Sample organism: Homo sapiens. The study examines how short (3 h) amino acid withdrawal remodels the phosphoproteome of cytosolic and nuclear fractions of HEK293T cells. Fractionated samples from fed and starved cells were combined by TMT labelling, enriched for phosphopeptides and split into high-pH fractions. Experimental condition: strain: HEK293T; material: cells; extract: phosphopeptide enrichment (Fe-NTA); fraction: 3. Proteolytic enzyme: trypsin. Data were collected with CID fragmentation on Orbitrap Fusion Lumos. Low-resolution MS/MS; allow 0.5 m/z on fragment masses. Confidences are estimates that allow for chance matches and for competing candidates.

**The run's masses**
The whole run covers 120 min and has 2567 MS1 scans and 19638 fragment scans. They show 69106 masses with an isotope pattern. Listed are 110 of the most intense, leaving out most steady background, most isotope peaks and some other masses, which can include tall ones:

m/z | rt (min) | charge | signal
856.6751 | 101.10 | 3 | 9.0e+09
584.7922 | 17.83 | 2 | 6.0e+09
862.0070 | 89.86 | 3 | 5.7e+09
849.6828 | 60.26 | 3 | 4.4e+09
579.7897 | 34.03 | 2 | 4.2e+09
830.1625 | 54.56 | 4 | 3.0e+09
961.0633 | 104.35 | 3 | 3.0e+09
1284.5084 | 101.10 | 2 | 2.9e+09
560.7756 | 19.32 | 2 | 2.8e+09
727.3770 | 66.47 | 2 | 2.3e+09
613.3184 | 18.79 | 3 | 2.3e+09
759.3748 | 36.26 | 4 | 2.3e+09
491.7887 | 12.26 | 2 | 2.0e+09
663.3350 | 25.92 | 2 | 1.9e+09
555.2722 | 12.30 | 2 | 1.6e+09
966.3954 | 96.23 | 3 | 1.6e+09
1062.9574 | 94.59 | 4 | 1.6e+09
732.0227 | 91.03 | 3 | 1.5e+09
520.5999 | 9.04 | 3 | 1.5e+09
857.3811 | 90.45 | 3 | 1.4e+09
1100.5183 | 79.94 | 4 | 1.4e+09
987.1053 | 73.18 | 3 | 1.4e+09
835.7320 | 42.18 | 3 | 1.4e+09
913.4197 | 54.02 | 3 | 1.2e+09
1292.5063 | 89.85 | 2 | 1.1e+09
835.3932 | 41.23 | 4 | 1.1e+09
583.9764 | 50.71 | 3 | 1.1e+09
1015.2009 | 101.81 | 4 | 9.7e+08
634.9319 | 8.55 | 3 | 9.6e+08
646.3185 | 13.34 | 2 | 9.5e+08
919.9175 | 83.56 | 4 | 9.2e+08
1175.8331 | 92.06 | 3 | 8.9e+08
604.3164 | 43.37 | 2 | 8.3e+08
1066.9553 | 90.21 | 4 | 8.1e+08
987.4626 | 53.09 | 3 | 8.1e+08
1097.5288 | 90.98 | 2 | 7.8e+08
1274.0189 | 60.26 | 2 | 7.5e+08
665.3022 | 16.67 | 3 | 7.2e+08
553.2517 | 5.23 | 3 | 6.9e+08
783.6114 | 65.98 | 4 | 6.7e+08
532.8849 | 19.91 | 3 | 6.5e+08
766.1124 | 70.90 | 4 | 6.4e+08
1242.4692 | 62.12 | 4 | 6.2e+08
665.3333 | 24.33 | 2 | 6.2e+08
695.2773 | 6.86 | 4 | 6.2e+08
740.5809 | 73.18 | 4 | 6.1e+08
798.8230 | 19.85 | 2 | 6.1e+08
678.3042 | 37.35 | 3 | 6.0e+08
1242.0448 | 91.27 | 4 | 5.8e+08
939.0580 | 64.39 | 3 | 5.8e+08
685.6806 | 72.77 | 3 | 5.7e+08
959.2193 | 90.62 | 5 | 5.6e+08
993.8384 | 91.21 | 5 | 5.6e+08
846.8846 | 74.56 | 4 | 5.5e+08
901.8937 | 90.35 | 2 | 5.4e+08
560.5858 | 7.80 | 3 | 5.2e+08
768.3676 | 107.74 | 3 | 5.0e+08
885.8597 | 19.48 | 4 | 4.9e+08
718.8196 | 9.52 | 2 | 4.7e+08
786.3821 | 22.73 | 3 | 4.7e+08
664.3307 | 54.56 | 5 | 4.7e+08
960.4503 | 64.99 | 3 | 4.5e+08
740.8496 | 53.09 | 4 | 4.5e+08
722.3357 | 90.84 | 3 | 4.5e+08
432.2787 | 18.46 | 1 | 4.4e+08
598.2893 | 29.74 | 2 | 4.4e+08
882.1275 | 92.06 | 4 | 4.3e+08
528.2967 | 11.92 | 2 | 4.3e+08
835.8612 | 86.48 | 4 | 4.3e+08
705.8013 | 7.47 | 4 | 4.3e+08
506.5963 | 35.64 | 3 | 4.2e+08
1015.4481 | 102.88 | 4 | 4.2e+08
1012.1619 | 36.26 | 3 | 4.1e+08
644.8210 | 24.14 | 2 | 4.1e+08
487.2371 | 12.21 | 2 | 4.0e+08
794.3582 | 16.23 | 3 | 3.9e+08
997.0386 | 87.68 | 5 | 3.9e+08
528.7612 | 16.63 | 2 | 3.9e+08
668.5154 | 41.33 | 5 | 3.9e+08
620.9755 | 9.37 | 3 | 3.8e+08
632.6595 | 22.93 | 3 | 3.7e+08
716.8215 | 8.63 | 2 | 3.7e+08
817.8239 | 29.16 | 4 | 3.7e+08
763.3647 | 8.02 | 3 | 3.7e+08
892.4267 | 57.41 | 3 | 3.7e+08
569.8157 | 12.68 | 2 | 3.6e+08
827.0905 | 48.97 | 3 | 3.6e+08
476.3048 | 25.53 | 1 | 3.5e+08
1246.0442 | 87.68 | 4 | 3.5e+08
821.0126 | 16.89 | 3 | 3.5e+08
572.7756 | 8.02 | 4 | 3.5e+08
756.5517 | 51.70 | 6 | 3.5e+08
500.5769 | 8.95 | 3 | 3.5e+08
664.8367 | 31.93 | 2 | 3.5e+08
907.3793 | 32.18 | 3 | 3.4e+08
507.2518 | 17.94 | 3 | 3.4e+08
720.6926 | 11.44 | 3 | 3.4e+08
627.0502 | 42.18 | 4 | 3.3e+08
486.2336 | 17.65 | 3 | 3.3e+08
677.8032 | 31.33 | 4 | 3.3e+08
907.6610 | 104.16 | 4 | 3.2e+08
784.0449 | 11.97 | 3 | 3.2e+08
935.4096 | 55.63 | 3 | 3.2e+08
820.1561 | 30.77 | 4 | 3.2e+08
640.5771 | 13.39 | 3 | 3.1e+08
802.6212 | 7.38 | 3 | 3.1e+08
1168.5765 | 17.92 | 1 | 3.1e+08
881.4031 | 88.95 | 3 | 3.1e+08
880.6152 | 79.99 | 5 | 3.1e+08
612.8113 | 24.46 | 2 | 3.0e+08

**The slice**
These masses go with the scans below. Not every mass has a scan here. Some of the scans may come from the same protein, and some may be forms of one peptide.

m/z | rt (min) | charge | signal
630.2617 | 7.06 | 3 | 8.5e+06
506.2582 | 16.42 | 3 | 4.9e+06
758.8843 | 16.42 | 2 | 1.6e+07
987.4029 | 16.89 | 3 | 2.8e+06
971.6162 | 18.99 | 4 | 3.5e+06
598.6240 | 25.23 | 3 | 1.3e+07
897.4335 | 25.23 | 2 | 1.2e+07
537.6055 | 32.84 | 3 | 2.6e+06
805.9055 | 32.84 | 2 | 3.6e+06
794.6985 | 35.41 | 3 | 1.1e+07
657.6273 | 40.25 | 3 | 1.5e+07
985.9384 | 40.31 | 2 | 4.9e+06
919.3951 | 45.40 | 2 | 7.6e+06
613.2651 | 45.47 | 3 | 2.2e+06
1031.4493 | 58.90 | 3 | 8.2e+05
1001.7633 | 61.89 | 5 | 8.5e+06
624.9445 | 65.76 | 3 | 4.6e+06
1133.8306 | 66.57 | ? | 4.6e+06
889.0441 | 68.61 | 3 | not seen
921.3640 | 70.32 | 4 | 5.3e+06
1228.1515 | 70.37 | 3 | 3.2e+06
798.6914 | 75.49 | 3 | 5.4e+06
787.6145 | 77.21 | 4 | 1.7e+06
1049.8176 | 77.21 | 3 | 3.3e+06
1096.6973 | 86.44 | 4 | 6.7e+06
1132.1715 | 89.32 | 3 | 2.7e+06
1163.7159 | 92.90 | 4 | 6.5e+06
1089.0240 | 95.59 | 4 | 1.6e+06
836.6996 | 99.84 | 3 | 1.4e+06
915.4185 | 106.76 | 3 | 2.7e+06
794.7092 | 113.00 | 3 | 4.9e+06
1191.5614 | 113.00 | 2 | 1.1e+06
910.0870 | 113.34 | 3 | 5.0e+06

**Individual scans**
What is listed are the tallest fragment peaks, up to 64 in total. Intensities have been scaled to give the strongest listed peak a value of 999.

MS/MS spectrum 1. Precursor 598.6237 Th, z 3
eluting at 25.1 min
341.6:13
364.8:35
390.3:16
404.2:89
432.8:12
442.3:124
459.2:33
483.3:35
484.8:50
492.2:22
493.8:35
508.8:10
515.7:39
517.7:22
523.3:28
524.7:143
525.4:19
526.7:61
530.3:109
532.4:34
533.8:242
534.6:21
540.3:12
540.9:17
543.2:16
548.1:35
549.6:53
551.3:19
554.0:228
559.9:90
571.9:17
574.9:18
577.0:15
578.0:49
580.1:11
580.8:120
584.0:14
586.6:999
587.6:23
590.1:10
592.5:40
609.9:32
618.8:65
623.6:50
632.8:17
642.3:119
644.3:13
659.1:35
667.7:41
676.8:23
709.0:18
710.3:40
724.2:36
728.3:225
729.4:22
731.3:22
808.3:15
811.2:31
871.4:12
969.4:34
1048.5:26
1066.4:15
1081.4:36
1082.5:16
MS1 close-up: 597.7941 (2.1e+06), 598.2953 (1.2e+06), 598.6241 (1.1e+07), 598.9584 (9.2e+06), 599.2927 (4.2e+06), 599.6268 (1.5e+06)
Ion assignments:
442.3,y4
731.3,y7 +STT
969.4,y9 +GT[+79.9663]
533.8,y10++ +P
459.2,b2 +[+229.1629]-ND
530.3,b3 +A
728.3,b5 +PT
532.4,b8++ +PGT[+79.9663]
871.4,y9-H3PO4
484.8,y10-H3PO4++
524.7,y10-H2O++
710.3,b5-H2O
483.3,b8-H3PO4++
526.7,b9-H3PO4++
729.4,b5 iso1
Hits:
  [+229.1629]-NDAPTPGT[+79.9663]STTPGLR (0.50)
  [+229.1629]-NDAPTPGTS[+79.9663]TTPGLR (0.35)
  [+229.1629]-NDAPT[+79.9663]PGTSTTPGLR (0.05)
Too few site-determining ions to place the modification firmly.

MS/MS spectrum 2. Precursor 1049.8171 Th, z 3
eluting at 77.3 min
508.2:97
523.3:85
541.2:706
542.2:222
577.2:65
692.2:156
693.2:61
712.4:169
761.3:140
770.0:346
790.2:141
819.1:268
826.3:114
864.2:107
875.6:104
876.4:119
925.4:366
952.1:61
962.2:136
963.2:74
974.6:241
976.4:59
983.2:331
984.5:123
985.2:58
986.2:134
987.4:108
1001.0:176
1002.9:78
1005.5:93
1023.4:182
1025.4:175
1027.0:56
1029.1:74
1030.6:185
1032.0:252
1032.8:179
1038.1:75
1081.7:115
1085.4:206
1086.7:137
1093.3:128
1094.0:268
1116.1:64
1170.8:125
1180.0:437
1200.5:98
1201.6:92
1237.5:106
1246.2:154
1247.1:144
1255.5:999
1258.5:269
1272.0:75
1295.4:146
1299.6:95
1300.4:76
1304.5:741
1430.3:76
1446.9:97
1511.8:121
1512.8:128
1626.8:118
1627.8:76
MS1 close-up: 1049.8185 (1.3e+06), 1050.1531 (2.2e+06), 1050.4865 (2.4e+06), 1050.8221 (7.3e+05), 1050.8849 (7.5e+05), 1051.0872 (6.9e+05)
Ion assignments:
541.2,y5
986.2,y9
1085.4,y10 +V
1200.5,y11 +D
1299.6,y12 +V
1511.8,y14 +LV
1626.8,y15 +D
1094.0,y18++ +K[+229.1629]SD
1180.0,y20++ +GD
508.2,b2 +[+229.1629]-YD
790.2,b4 +S[+79.9663]D
962.2,b6 +GD
761.3,b9++ +K[+229.1629]SD
875.6,b11++ +DL
974.6,b13++ +VV
1032.0,b14++ +D
1081.7,b15++ +V
1304.5,b19++
523.3,y5-H2O
1272.0,y22-H3PO4++
577.2,b3-H3PO4
692.2,b4-H3PO4
864.2,b6-H3PO4
712.4,b9-H3PO4++
770.0,b10-H3PO4++
826.3,b11-H3PO4++
983.2,b14-H3PO4++
1116.1,b16-H2O++
1255.5,b19-H3PO4++
1237.5,y21++ or b18-H2O++
542.2,y5 iso1
693.2,b4-H3PO4 iso1
963.2,b6 iso1
1201.6,y11 iso1
1300.4,y12 iso1
1512.8,y14 iso1
1627.8,y15 iso1
Hits:
  [+229.1629]-YDS[+79.9663]DGDK[+229.1629]SDDLVVDVSNEDPATPR (0.98)

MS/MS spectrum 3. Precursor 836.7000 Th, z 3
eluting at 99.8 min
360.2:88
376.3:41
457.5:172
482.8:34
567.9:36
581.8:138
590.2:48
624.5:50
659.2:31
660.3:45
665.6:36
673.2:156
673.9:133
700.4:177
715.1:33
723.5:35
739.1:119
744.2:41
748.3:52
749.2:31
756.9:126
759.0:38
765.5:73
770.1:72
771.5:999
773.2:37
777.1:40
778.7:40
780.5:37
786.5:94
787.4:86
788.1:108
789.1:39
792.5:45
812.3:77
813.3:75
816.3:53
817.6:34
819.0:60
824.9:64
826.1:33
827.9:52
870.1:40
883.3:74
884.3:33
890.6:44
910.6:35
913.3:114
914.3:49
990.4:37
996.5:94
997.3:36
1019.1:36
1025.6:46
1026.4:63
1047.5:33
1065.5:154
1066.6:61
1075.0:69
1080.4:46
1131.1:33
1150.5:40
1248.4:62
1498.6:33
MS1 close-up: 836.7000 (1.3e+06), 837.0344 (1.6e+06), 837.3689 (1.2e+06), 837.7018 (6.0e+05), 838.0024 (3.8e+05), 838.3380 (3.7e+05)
Ion assignments:
360.2,y3 +GQR
590.2,y5 +MV
816.3,y7 +PE
913.3,y8 +P
457.5,y8++
1080.4,y9 +S[+79.9663]
1248.4,y11 +PA
673.2,y12++ +P
756.9,y13++ +S[+79.9663]
770.1,b4
883.3,b5 +I
996.5,b6 +I
1075.0,b16++
1150.5,y11-H3PO4
1065.5,b7-H3PO4
581.8,b8-H3PO4++
884.3,b5 iso1
914.3,y8 iso1
997.3,b6 iso1
1066.6,b7-H3PO4 iso1
Hits:
  [+229.1629]-S[+79.9663]PFEIIS[+79.9663]PPAS[+79.9663]PPEMVGQR (0.90)

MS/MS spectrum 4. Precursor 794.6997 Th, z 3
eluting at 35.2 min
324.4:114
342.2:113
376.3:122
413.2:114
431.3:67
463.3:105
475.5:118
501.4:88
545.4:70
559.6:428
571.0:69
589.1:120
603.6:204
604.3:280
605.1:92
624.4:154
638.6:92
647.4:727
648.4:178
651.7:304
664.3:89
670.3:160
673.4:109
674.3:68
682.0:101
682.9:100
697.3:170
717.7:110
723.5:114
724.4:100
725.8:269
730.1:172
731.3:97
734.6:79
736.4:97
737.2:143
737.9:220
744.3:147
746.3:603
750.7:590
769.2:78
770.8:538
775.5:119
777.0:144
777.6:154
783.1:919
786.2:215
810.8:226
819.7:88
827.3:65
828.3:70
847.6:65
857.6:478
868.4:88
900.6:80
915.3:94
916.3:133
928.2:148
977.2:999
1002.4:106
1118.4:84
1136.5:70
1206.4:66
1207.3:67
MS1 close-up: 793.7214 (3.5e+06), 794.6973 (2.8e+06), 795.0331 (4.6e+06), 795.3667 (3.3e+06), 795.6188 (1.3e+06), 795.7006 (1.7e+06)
Ion assignments:
376.3,y1 +K[+229.1629]
463.3,y2 +S
647.4,y4 +PS
324.4,y4++
828.3,y5 +T[+79.9663]
915.3,y6 +S
1002.4,y7 +S
545.4,y8++ +S
589.1,y9++ +S
624.4,y10++ +A
717.7,y12++ +SV
1206.4,b10
603.6,b10++
734.6,b13++ +SSS
559.6,b9-H2O++
682.0,b12-H2O++
819.7,b15-H3PO4++
648.4,y4 iso1
Hits:
  [+229.1629]-DAPTS[+79.9663]PASVASSSST[+79.9663]PSSK[+229.1629] (0.75)
  [+229.1629]-DAPT[+79.9663]SPASVASSSST[+79.9663]PSSK[+229.1629] (0.10)
Too few site-determining ions to place the modification firmly.

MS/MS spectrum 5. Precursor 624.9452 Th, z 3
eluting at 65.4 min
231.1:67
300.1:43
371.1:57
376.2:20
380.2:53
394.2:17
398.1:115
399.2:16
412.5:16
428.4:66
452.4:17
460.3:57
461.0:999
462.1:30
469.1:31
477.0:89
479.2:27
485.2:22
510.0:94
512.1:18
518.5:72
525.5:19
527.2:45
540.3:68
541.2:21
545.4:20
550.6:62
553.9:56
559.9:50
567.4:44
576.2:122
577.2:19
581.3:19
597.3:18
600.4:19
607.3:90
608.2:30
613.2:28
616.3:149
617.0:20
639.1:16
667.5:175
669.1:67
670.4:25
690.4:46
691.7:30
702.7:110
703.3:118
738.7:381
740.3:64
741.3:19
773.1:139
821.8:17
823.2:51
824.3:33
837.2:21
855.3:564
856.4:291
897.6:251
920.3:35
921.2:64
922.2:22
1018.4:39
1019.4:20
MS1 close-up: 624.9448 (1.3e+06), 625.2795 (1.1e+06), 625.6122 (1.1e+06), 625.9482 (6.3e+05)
Ion assignments:
231.1,y2 +PD
398.1,y3 +S[+79.9663]
469.1,y4 +A
921.2,y9
1018.4,y10 +P
740.3,b4
855.3,b5 +D
477.0,b6++ +P
667.5,b10++
703.3,b11++ +A
738.7,b12++ +A
300.1,y3-H3PO4
371.1,y4-H3PO4
773.1,b13-H3PO4++
399.2,y3 iso1
741.3,b4 iso1
856.4,b5 iso1
922.2,y9 iso1
1019.4,y10 iso1
Hits:
  [+229.1629]-YFEADPPGQVAAS[+79.9663]PD (0.99)

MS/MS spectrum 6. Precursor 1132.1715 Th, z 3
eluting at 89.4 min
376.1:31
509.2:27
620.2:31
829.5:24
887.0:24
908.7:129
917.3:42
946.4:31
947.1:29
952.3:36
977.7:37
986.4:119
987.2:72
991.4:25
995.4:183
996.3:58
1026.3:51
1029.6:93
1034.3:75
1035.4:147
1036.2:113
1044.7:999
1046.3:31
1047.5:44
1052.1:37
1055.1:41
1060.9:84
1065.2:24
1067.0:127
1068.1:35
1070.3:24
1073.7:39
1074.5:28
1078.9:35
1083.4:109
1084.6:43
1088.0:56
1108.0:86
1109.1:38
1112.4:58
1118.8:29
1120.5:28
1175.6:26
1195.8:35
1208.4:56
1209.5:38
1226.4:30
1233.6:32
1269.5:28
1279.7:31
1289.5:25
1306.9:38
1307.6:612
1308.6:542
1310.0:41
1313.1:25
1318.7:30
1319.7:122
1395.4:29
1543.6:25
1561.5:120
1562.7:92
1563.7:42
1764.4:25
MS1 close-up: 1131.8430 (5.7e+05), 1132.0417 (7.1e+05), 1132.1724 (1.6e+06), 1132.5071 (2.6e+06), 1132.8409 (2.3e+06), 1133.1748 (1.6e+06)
Ion assignments:
376.1,y1 +K[+229.1629]
620.2,y3 +ED
1029.6,y6 +S[+79.9663]LE
1561.5,y10
1044.7,y16++
1175.6,y18++ +YV
1208.4,b9
1307.6,b10 +V
1543.6,y10-H2O
947.1,y15-H3PO4++
995.4,y16-H3PO4++
1035.4,y16-H2O++
908.7,b16-H2O++ or y13-NH3++
1209.5,b9 iso1
1308.6,b10 iso1
Hits:
  [+229.1629]-TEATQGLDYVPSAGTIS[+79.9663]PTS[+79.9663]S[+79.9663]LEEDK[+229.1629] (0.50)
  [+229.1629]-TEATQGLDYVPSAGTIS[+79.9663]PT[+79.9663]SS[+79.9663]LEEDK[+229.1629] (0.15)
  [+229.1629]-TEATQGLDYVPSAGT[+79.9663]IS[+79.9663]PTSS[+79.9663]LEEDK[+229.1629] (0.05)
Too few site-determining ions to place the modification firmly.

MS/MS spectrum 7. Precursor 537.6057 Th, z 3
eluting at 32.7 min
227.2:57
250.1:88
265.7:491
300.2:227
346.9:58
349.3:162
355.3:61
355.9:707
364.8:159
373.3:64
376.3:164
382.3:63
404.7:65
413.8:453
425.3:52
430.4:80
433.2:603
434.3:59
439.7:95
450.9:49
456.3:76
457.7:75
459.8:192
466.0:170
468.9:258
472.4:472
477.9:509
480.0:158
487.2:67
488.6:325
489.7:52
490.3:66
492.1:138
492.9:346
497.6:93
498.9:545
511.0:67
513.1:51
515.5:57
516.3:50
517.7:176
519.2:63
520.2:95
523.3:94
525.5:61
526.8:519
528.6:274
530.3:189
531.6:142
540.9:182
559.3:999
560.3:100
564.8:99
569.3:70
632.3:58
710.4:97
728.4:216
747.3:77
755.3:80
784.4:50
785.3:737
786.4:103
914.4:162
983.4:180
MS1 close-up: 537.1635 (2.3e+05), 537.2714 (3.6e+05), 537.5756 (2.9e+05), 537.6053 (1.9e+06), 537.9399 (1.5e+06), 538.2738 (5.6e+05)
Ion assignments:
376.3,y1 +K[+229.1629]
433.2,y2 +G
530.3,y3 +P
265.7,y3++
349.3,y4++ +S[+79.9663]
413.8,y5++ +E
526.8,y7++ +PE
559.3,b3 +[+229.1629]-SLE
785.3,b5 +PE
914.4,b6 +E
457.7,b6++
300.2,y4-H3PO4++
728.4,y5-H3PO4
364.8,y5-H3PO4++
404.7,y5-H2O++
517.7,y7-H2O++
983.4,b7-H3PO4
492.1,b7-H3PO4++
540.9,b8-H3PO4++
569.3,b9-H3PO4++
477.9,y6++ or y7-H3PO4++
531.6,precursor-H2O+++
434.3,y2 iso1
560.3,b3 iso1
786.4,b5 iso1
Hits:
  [+229.1629]-SLEPEES[+79.9663]PGK[+229.1629] (0.99)

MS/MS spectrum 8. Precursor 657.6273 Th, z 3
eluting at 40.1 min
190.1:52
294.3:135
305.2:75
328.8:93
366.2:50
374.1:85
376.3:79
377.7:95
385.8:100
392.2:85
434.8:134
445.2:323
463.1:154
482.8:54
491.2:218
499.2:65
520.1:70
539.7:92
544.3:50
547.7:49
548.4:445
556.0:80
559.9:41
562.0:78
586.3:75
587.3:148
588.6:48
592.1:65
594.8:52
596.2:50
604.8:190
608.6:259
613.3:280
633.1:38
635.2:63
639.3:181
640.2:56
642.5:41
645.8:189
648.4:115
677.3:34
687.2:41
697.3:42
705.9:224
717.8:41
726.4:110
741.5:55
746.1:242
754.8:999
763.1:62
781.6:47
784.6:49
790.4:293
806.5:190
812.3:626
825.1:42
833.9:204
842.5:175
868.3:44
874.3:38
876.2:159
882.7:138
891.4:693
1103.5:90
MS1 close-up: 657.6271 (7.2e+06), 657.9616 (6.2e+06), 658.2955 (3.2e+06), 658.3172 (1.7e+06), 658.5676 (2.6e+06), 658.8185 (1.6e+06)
Ion assignments:
376.3,y1 +K[+229.1629]
587.3,y3 +PN
294.3,y3++
377.7,y4++ +S[+79.9663]
868.3,y5 +N
434.8,y5++
491.2,y6++ +L
548.4,y7++ +N
604.8,y8++ +I
726.4,y10++ +QD
754.8,y11++ +G
790.4,y12++ +A
833.9,y13++ +S
891.4,y14++ +D
190.1,b1 +[+42.0106]-M[+15.9949]
305.2,b2 +D
392.2,b3 +S
463.1,b4 +A
520.1,b5 +G
648.4,b6 +Q
763.1,b7 +D
876.2,b8 +I
1103.5,b10 +NL
328.8,y4-H3PO4++
385.8,y5-H3PO4++
499.2,y7-H3PO4++
556.0,y8-H3PO4++
613.3,y9-H3PO4++
677.3,y10-H3PO4++
705.9,y11-H3PO4++
842.5,y14-H3PO4++
374.1,b3-H2O
445.2,b4-H2O
Hits:
  [+42.0106]-M[+15.9949]DSAGQDINLNS[+79.9663]PNK[+229.1629] (0.99)

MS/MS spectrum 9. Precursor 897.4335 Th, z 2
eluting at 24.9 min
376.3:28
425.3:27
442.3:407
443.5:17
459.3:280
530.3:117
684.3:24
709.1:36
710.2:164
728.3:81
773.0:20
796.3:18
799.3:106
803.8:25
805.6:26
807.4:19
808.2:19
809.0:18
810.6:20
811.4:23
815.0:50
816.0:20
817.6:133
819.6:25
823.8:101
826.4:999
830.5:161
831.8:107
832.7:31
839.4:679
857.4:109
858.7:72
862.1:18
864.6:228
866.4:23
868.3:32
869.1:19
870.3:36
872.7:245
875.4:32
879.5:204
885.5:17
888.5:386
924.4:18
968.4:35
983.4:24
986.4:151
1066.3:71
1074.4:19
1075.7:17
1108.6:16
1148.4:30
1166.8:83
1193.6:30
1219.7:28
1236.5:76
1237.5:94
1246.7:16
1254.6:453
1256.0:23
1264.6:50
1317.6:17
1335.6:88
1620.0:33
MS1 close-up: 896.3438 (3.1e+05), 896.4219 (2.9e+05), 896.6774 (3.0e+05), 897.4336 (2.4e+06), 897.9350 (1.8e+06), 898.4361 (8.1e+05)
Ion assignments:
442.3,y4
811.4,y7 +STT[+79.9663]
1264.6,y12
1335.6,y13 +A
459.3,b2 +[+229.1629]-ND
530.3,b3 +A
728.3,b5 +PT
983.4,b8 +PGT
425.3,y4-NH3
968.4,y10-H3PO4
1237.5,y13-H3PO4
710.2,b5-H2O
864.6,b7-H2O
1254.6,b11-H3PO4
888.5,precursor-H2O++
443.5,y4 iso1
Hits:
  [+229.1629]-NDAPTPGTSTT[+79.9663]PGLR (0.55)
  [+229.1629]-NDAPTPGTS[+79.9663]TTPGLR (0.20)
  [+229.1629]-NDAPTPGTST[+79.9663]TPGLR (0.05)
Too few site-determining ions to place the modification firmly.

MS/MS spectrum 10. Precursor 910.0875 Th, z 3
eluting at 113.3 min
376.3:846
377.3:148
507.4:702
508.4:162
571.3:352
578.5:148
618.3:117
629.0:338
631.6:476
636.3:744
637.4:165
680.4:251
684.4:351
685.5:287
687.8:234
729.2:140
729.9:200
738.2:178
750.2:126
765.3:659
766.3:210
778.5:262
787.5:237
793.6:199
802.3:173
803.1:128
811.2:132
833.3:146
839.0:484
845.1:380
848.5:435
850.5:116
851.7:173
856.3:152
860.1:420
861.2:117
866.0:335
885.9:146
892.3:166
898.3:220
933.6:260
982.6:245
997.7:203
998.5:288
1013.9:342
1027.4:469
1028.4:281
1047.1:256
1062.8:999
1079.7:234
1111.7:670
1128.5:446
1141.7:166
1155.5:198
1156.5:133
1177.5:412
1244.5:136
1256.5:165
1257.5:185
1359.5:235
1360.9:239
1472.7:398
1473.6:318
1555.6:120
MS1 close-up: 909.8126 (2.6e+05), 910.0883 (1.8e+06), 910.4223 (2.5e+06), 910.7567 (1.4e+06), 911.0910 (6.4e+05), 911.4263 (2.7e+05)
Ion assignments:
376.3,y1 +K[+229.1629]
507.4,y2 +M
636.3,y3 +E
765.3,y4 +E
1027.4,y6 +DF
1155.5,y7 +Q
578.5,y7++
1256.5,y8 +T
629.0,y8++
856.3,y12++
1079.7,y15++ +LS[+79.9663]S[+79.9663]
571.3,b3 +[+229.1629]-ELV
684.4,b4 +L
1244.5,b8
1359.5,b9 +D
680.4,b9++
1472.7,b10 +L
787.5,b11++ +T
982.6,b14++ +QDF
1047.1,b15++ +E
1111.7,b16++ +E
618.3,y3-H2O
833.3,b5-H2O
631.6,b9-H3PO4++
687.8,b10-H3PO4++
1555.6,b11-H2O
738.2,b11-H3PO4++
778.5,b11-H2O++
802.3,b12-H3PO4++
860.1,b13-H3PO4++
933.6,b14-H3PO4++
998.5,b15-H3PO4++
1062.8,b16-H3PO4++
377.3,y1 iso1
508.4,y2 iso1
637.4,y3 iso1
766.3,y4 iso1
1028.4,y6 iso1
1156.5,y7 iso1
1473.6,b10 iso1
Hits:
  [+229.1629]-ELVLS[+79.9663]S[+79.9663]PEDLTQDFEEMK[+229.1629] (0.99)

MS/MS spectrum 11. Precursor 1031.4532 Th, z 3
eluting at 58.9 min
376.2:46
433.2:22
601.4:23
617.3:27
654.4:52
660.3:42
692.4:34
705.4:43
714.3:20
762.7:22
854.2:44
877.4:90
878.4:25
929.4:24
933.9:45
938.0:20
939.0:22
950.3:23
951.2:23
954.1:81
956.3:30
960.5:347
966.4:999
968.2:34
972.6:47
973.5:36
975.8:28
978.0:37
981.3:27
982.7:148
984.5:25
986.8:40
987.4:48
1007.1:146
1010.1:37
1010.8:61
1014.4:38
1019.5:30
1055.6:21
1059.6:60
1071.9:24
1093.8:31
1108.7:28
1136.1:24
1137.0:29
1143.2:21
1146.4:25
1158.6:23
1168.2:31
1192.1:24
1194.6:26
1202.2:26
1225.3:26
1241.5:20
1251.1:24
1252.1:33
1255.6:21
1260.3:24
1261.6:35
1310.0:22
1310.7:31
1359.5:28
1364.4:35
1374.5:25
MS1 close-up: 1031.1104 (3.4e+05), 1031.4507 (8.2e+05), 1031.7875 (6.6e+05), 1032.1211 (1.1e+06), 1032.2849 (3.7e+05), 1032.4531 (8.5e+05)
Ion assignments:
376.2,y1 +K[+229.1629]
705.4,y4 +ITD
877.4,y6 +GD
1071.9,y14++
692.4,b4
950.3,b6 +EE
1194.6,b16++
1251.1,b17++ +I
1059.6,b14-H3PO4++
1202.2,b17-H3PO4++
878.4,y6 iso1
Hits:
  [+229.1629]-FAEDEEK[+229.1629]SENS[+79.9663]S[+79.9663]EDGDITDK[+229.1629] (0.55)
  [+229.1629]-FAEDEEK[+229.1629]S[+79.9663]ENSS[+79.9663]EDGDITDK[+229.1629] (0.30)
  [+229.1629]-FAEDEEK[+229.1629]S[+79.9663]ENS[+79.9663]SEDGDITDK[+229.1629] (0.15)
Too few site-determining ions to place the modification firmly.

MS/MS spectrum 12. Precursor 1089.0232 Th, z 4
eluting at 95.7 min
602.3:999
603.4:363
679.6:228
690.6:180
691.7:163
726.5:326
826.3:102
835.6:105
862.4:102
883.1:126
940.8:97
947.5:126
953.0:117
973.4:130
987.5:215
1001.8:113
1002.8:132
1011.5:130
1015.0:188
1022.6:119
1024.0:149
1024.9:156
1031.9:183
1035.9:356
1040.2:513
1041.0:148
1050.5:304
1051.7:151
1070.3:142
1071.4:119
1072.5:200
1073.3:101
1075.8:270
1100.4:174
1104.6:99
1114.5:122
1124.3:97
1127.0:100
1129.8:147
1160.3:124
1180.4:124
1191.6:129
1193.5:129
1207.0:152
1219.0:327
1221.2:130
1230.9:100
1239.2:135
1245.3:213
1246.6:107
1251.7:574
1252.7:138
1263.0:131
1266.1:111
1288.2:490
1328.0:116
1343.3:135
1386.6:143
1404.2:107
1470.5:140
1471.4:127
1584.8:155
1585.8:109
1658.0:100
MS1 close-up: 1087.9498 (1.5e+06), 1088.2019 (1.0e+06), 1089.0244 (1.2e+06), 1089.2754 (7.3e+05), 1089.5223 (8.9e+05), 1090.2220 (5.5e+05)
Ion assignments:
602.3,y3 +PEK[+229.1629]
1040.2,y7
826.3,y12++
1100.4,b8
1022.6,y7-H2O
603.4,y3 iso1
1041.0,y7 iso1
Hits:
  [+229.1629]-QQGLEDAEQELLSDDASSVSQIQSQTQS[+79.9663]PQNVPEK[+229.1629] as its M+1 isotope (0.40)
  [+229.1629]-QQGLEDAEQELLSDDASSVSQIQS[+79.9663]QTQSPQNVPEK[+229.1629] as its M+1 isotope (0.05)
  [+229.1629]-QQGLEDAEQELLSDDASSVSQIQSQT[+79.9663]QSPQNVPEK[+229.1629] as its M+1 isotope (0.05)
Too few site-determining ions to place the modification firmly.

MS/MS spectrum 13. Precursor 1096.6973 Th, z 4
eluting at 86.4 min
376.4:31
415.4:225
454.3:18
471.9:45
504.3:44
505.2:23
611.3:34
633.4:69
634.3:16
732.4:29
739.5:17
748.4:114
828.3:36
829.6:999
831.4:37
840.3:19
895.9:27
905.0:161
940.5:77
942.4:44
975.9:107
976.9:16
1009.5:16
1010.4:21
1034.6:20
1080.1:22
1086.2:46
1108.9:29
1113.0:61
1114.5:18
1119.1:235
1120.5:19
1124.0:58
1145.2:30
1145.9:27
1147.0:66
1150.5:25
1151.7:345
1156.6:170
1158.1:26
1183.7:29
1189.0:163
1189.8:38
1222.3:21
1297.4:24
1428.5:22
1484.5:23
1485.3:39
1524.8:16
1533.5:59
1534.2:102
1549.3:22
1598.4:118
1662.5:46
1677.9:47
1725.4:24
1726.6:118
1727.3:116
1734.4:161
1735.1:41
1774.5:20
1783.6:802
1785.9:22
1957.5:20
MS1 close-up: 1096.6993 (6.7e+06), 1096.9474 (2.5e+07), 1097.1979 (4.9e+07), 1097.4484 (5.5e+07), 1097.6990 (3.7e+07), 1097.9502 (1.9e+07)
Ion assignments: none
Hits: no confident match

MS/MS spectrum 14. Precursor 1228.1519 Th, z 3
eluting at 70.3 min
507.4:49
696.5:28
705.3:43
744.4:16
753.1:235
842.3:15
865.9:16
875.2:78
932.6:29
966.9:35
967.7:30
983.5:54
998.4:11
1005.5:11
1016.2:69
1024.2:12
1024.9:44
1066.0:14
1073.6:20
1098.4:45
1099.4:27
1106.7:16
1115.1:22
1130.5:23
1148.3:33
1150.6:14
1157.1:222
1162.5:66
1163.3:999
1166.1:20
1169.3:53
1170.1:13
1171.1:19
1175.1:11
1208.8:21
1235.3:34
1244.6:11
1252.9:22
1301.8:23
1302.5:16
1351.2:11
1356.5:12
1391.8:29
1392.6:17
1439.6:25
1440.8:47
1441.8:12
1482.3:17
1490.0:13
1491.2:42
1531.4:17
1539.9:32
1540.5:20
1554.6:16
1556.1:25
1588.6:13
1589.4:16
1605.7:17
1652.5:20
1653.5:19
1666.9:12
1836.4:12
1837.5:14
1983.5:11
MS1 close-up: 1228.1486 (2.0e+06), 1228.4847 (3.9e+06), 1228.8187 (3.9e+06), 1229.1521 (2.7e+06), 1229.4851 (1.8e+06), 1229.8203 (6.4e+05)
Ion assignments:
507.4,y2 +MK[+229.1629]
1391.8,y9
696.5,y9++
753.1,y10++ +I
875.2,y12++ +ED
932.6,y13++ +D
1016.2,y14++ +S[+79.9663]
1073.6,y15++ +D
705.3,b4
1098.4,b7 +YDD
1652.5,b11
966.9,y14-H3PO4++
1115.1,y16-H3PO4++
1301.8,y19-H3PO4++
1439.6,b10-H3PO4
1554.6,b11-H3PO4
1539.9,b23-H3PO4++
1099.4,b7 iso1
1653.5,b11 iso1
Hits:
  [+229.1629]-QTMDYDDEET[+79.9663]DS[+79.9663]DEDIRETYGYDMK[+229.1629] (0.98)

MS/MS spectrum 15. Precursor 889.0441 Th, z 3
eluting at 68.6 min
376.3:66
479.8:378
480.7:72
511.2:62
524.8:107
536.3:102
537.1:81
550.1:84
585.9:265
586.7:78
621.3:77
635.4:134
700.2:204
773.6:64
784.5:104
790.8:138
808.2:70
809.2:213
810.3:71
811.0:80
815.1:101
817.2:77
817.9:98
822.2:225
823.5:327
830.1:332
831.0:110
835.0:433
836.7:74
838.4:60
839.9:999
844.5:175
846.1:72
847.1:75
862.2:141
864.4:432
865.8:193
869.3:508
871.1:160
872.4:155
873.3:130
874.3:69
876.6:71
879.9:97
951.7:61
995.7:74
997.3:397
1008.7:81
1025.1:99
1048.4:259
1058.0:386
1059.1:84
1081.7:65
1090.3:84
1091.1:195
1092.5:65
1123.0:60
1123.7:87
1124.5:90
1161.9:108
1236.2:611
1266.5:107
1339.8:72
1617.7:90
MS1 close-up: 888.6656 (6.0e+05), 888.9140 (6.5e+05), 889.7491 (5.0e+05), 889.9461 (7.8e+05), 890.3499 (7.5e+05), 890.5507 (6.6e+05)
Ion assignments:
822.2,y8
1048.4,y10 +PE
524.8,y10++
1266.5,y12 +FA
835.0,y16++
997.3,b7
700.2,b11++
773.6,b12++ +F
1617.7,b13 +A
621.3,y6-NH3
511.2,y11-H3PO4++
1025.1,y20-H3PO4++
1161.9,b21-H3PO4++
809.2,b13++ or b14-H3PO4++
Hits:
  [+229.1629]-SAMDS[+79.9663]PVPASM[+15.9949]FAPEPSS[+79.9663]PGAAR (0.75)
  [+229.1629]-SAMDS[+79.9663]PVPASM[+15.9949]FAPEPS[+79.9663]SPGAAR (0.10)
Too few site-determining ions to place the modification firmly.

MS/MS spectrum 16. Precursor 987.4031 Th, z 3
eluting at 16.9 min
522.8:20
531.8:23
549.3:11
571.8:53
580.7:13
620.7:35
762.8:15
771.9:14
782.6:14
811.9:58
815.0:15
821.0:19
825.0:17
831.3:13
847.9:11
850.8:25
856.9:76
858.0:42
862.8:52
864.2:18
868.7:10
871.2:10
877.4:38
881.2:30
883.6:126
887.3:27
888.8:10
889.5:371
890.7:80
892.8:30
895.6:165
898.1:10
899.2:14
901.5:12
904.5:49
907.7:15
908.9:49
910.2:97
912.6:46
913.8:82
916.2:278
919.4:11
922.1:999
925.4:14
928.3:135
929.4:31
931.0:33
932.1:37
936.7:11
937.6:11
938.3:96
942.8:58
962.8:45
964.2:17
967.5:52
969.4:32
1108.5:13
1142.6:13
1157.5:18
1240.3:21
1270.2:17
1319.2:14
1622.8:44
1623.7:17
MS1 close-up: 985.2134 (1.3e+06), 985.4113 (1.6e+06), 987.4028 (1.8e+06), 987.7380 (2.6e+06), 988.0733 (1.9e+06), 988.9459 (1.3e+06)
Ion assignments: none
Hits: unknown

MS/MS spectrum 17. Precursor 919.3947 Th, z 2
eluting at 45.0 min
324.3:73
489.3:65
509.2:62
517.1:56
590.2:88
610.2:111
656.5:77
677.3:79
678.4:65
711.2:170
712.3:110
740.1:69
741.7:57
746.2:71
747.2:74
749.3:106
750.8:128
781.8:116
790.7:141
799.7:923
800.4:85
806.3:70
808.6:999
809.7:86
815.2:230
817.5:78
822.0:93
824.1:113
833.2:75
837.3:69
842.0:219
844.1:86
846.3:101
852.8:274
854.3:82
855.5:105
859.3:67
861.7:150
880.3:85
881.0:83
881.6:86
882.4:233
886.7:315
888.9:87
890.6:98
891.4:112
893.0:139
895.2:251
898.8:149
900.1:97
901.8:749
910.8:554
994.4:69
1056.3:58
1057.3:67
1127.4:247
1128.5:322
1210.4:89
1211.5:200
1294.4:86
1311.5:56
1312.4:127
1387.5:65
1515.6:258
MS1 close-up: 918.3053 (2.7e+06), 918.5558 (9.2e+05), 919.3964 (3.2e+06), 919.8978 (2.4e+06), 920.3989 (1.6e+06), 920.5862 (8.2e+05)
Ion assignments:
324.3,y3 +TFG
509.2,y5 +GQ
610.2,y6 +T
711.2,y7 +T
994.4,y10 +PDA
489.3,b3 +[+229.1629]-AGM
590.2,b4 +T
677.3,b5 +S
844.1,b6 +S[+79.9663]
1056.3,b8 +PD
1127.4,b9 +A
880.3,y9-NH3
746.2,b6-H3PO4
1210.4,b10-H2O
1311.5,b11-H2O
910.8,precursor-H2O++
Hits:
  [+229.1629]-AGMTSS[+79.9663]PDATTGQTFG (0.85)
  [+229.1629]-AGMTS[+79.9663]SPDATTGQTFG (0.05)
Too few site-determining ions to place the modification firmly.

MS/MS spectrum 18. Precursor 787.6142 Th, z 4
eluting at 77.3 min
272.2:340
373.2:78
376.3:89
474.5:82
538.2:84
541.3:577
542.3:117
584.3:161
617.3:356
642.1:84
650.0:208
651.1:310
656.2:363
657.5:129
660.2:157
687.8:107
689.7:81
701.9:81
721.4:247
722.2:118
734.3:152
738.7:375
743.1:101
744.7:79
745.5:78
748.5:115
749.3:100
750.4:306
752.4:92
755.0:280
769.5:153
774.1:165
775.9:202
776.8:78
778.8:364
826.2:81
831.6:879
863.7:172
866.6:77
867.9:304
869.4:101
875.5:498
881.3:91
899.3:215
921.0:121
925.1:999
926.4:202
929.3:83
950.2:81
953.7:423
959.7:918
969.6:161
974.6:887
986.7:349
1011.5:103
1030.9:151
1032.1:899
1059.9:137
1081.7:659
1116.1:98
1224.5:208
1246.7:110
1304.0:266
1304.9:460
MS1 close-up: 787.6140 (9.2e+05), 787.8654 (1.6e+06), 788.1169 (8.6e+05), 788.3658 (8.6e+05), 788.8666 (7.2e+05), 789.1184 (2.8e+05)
The same neutral mass as scan 2, in a different charge state and at about the same time. A modification may sit on another residue here, which would move the fragments between the two sites. Recurring here: scan 2's b11++, b13++, b14++, b15++, b19++ and y5.
Ion assignments:
272.2,y2 +PR
373.2,y3 +T
541.3,y5 +PA
656.2,y6 +D
899.3,y8 +NE
986.7,y9 +S
875.5,b11++
925.1,b12++ +V
974.6,b13++ +V
1032.1,b14++ +D
1081.7,b15++ +V
1246.7,b18++ +SNE
1304.0,b19++ +D
866.6,b11-H2O++
1116.1,b16-H2O++
542.3,y5 iso1
Hits:
  [+229.1629]-Y[+79.9663]DSDGDK[+229.1629]SDDLVVDVSNEDPATPR (0.60)
  [+229.1629]-YDS[+79.9663]DGDK[+229.1629]SDDLVVDVSNEDPATPR (0.25)
Too few site-determining ions to place the modification firmly.

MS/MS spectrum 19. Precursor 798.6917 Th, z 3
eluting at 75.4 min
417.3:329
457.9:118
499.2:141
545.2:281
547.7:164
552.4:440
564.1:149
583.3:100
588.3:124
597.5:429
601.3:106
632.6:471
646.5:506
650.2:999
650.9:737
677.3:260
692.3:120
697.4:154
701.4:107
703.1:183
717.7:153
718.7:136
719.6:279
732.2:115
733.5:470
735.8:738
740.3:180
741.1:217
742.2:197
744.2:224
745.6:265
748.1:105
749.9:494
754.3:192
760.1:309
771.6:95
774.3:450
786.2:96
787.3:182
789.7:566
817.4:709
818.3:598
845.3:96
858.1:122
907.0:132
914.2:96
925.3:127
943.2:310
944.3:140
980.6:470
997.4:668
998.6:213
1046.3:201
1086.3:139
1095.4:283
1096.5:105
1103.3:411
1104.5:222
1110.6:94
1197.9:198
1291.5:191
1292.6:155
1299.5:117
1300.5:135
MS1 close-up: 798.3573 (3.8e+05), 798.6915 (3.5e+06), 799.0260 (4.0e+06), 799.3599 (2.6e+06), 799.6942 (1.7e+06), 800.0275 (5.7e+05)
Ion assignments:
417.3,y3 +LER
564.1,y4 +F
943.2,y7 +T[+79.9663]PT
1103.3,y8 +C[+57.0215]
1299.5,y10 +PV
650.2,y10++
741.1,y11++ +T[+79.9663]
789.7,y12++ +P
545.2,b3 +[+229.1629]-TVD
760.1,b5 +SQ
817.4,b6 +G
1095.4,b8 +PT[+79.9663]
1291.5,b10 +PV
646.5,b10++
1046.3,b16++
1110.6,b17++ +E
845.3,y7-H3PO4
1086.3,y8-NH3
547.7,b9-H3PO4++
597.5,b10-H3PO4++
677.3,b11-H3PO4++
907.0,b14-H2O++
980.6,b15-H2O++
925.3,y15++ or y7-H2O
997.4,b8-H3PO4 or b16-H3PO4++
944.3,y7 iso1
1096.5,b8 iso1
1104.5,y8 iso1
1292.6,b10 iso1
Hits:
  [+229.1629]-TVDSQGPT[+79.9663]PVC[+57.0215]T[+79.9663]PTFLER (0.50)
  [+229.1629]-TVDSQGPT[+79.9663]PVC[+57.0215]TPT[+79.9663]FLER (0.50)
Too few site-determining ions to place the modification firmly.

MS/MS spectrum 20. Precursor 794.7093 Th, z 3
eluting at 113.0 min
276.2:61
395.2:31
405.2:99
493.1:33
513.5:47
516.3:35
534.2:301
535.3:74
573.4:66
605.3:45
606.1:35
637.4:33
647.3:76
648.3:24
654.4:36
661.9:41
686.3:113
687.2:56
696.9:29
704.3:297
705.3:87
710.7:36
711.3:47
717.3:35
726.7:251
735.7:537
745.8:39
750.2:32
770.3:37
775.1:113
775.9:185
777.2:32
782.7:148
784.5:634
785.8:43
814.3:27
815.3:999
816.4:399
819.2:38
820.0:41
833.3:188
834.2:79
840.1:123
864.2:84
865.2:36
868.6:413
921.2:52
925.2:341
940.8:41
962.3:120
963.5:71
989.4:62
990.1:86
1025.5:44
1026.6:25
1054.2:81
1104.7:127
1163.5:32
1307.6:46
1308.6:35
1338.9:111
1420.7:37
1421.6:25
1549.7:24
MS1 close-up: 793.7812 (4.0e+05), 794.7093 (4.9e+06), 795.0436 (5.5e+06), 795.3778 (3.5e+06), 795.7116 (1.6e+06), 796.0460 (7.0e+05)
Ion assignments:
276.2,y2 +TR
405.2,y3 +E
534.2,y4 +E
647.3,y5 +L
704.3,y6 +G
833.3,y7 +E
962.3,y8 +E
735.7,y12++
784.5,y13++ +P
815.3,b5
1025.5,b7 +PL
1307.6,b9 +S[+79.9663]D
654.4,b9++
1420.7,b10 +L
1549.7,b11 +E
868.6,b13++ +EG
925.2,b14++ +L
989.4,b15++ +E
1054.2,b16++ +E
1104.7,b17++ +T
605.3,b9-H3PO4++
661.9,b10-H3PO4++
686.3,b4 or y6-H2O
726.7,y12-H2O++ or b11-H3PO4++
775.1,b11++ or y13-H2O++
535.3,y4 iso1
648.3,y5 iso1
705.3,y6 iso1
816.4,b5 iso1
834.2,y7 iso1
1026.6,b7 iso1
1308.6,b9 iso1
1421.6,b10 iso1
Hits:
  [+229.1629]-DLDLEPLS[+79.9663]DLEEGLEETR (0.99)

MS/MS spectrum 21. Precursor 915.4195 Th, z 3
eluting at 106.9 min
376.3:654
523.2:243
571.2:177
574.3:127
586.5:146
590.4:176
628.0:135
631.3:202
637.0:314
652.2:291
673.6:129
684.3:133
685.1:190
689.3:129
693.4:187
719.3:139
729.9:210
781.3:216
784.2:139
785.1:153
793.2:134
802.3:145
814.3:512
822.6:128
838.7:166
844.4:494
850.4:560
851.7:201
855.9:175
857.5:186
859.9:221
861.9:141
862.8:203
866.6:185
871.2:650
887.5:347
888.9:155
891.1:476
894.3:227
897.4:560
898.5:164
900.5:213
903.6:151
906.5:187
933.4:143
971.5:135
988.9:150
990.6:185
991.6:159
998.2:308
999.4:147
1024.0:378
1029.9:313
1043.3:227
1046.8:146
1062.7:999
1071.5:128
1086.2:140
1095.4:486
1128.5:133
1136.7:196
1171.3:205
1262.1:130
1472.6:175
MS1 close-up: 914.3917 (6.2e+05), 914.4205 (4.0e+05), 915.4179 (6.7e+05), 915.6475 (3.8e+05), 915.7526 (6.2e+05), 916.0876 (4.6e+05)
Relative to scan 10, this peptide measures about 16.00 Da heavier. The peaks in common include scan 10's b3, b4, b10, b15++ and y1. Moved by the same mass: scan 10's y2 to 523.2, y3 to 652.2, y4 to 781.3, y6 to 1043.3, y7 to 1171.3.
Ion assignments:
376.3,y1 +K[+229.1629]
523.2,y2 +M[+15.9949]
652.2,y3 +E
781.3,y4 +E
1043.3,y6 +DF
1171.3,y7 +Q
637.0,y8++ +T
693.4,y9++ +L
571.2,b3 +[+229.1629]-ELV
684.3,b4 +L
1472.6,b10
851.7,b12++ +TQ
1046.8,b15++ +DFE
631.3,b9-H3PO4++
802.3,b12-H3PO4++
859.9,b13-H3PO4++
933.4,b14-H3PO4++
998.2,b15-H3PO4++
1062.7,b16-H3PO4++
Hits:
  [+229.1629]-ELVLS[+79.9663]S[+79.9663]PEDLTQDFEEM[+15.9949]K[+229.1629] (0.95)

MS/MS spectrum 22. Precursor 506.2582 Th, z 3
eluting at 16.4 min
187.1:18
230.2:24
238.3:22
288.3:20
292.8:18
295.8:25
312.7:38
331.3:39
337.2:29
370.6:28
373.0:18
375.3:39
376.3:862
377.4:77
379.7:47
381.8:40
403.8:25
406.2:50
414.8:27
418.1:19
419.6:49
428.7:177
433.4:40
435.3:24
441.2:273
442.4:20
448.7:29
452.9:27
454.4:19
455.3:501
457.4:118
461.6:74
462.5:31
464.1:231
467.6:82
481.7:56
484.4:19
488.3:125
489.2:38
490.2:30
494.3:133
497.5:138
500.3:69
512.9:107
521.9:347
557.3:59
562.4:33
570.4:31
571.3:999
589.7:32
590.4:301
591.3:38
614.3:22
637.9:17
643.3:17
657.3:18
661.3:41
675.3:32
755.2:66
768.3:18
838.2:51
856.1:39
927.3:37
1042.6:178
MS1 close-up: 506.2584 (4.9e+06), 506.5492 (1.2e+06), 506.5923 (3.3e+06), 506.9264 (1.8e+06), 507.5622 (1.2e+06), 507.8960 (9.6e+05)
Ion assignments:
376.3,y1 +K[+229.1629]
590.4,y3 +DV
661.3,y4 +A
381.8,y5++ +T
755.2,b4
428.7,b5++ +T
464.1,b6++ +A
1042.6,b7 +D
521.9,b7++
571.3,b8++ +V
457.4,y2-H2O
657.3,b4-H3PO4
379.7,b5-H3PO4++
455.3,b6-H2O++
512.9,b7-H2O++
377.4,y1 iso1
591.3,y3 iso1
Hits:
  [+229.1629]-TS[+79.9663]QETADVK[+229.1629] (0.85)
  [+229.1629]-T[+79.9663]SQETADVK[+229.1629] (0.10)
Too few site-determining ions to place the modification firmly.

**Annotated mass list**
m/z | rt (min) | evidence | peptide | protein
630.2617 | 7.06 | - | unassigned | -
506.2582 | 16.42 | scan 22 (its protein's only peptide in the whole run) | [+229.1629]-TS[+79.9663]QETADVK[+229.1629] (site uncertain) | NUP93 (rests on one peptide)
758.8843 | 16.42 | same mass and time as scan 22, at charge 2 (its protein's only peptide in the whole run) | [+229.1629]-TS[+79.9663]QETADVK[+229.1629] (site uncertain) | NUP93 (rests on one peptide)
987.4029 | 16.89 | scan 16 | unassigned | -
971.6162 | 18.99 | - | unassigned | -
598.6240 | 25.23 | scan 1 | [+229.1629]-NDAPTPGT[+79.9663]STTPGLR (site uncertain) | TLE3
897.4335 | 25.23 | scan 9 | [+229.1629]-NDAPTPGTSTT[+79.9663]PGLR (site uncertain) | TLE3
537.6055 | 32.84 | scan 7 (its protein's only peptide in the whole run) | [+229.1629]-SLEPEES[+79.9663]PGK[+229.1629] | PHF20 (rests on one peptide)
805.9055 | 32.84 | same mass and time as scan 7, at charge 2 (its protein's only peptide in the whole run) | [+229.1629]-SLEPEES[+79.9663]PGK[+229.1629] | PHF20 (rests on one peptide)
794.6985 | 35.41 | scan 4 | [+229.1629]-DAPTS[+79.9663]PASVASSSST[+79.9663]PSSK[+229.1629] (site uncertain) | TLE3
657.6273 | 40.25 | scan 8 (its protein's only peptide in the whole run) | [+42.0106]-M[+15.9949]DSAGQDINLNS[+79.9663]PNK[+229.1629] | TPD52L2 (rests on one peptide)
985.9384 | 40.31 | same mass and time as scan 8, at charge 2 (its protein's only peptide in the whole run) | [+42.0106]-M[+15.9949]DSAGQDINLNS[+79.9663]PNK[+229.1629] | TPD52L2 (rests on one peptide)
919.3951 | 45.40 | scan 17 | [+229.1629]-AGMTSS[+79.9663]PDATTGQTFG (site uncertain) | ZNF148
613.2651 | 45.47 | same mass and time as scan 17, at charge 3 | [+229.1629]-AGMTSS[+79.9663]PDATTGQTFG (site uncertain) | ZNF148
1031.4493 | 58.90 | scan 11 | [+229.1629]-FAEDEEK[+229.1629]SENS[+79.9663]S[+79.9663]EDGDITDK[+229.1629] (site uncertain) | NOM1
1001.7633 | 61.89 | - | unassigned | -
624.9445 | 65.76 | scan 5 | [+229.1629]-YFEADPPGQVAAS[+79.9663]PD | DNPH1
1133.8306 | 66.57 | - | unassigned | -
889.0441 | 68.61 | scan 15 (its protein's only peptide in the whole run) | [+229.1629]-SAMDS[+79.9663]PVPASM[+15.9949]FAPEPSS[+79.9663]PGAAR (site uncertain) | GTPBP1 (rests on one peptide)
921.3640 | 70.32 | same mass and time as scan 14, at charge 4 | [+229.1629]-QTMDYDDEET[+79.9663]DS[+79.9663]DEDIRETYGYDMK[+229.1629] | KDM5A
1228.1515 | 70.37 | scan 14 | [+229.1629]-QTMDYDDEET[+79.9663]DS[+79.9663]DEDIRETYGYDMK[+229.1629] | KDM5A
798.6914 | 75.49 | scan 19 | [+229.1629]-TVDSQGPT[+79.9663]PVC[+57.0215]T[+79.9663]PTFLER (site uncertain) | NIFK
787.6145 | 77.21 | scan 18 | [+229.1629]-Y[+79.9663]DSDGDK[+229.1629]SDDLVVDVSNEDPATPR (site uncertain) | TLE3
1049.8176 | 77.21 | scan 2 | [+229.1629]-YDS[+79.9663]DGDK[+229.1629]SDDLVVDVSNEDPATPR | TLE3
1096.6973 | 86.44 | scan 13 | unassigned | -
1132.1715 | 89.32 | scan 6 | [+229.1629]-TEATQGLDYVPSAGTIS[+79.9663]PTS[+79.9663]S[+79.9663]LEEDK[+229.1629] (only a guess) | MAP1A, if the peptide is right
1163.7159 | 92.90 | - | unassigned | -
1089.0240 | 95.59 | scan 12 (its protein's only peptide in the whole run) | [+229.1629]-QQGLEDAEQELLSDDASSVSQIQSQTQS[+79.9663]PQNVPEK[+229.1629] as its M+1 isotope (only a guess) | ADD3, if the peptide is right (rests on one peptide)
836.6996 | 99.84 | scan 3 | [+229.1629]-S[+79.9663]PFEIIS[+79.9663]PPAS[+79.9663]PPEMVGQR | MAP1A
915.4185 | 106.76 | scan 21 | [+229.1629]-ELVLS[+79.9663]S[+79.9663]PEDLTQDFEEM[+15.9949]K[+229.1629] | MAP1A
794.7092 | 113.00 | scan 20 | [+229.1629]-DLDLEPLS[+79.9663]DLEEGLEETR | KDM5A
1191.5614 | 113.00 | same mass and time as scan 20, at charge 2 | [+229.1629]-DLDLEPLS[+79.9663]DLEEGLEETR | KDM5A
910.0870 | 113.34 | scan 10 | [+229.1629]-ELVLS[+79.9663]S[+79.9663]PEDLTQDFEEMK[+229.1629] | MAP1A

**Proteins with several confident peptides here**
- Scans 1, 2, 4, 9 and 18: 3 peptides of Transducin-like enhancer protein 3 (TLE3, Q04726). These scans cover residues 238-261, 282-300 and 324-338 of its 772 residues.
- Scans 3, 10 and 21: 2 peptides of Microtubule-associated protein 1A (MAP1A, P78559). These scans cover residues 522-539 and 1791-1809 of its 2803 residues. Scan 6 may belong here too.
- Scans 14 and 20: 2 peptides of Lysine-specific demethylase 5A (KDM5A, P29375). These scans cover residues 1104-1121 and 1334-1358 of its 1690 residues.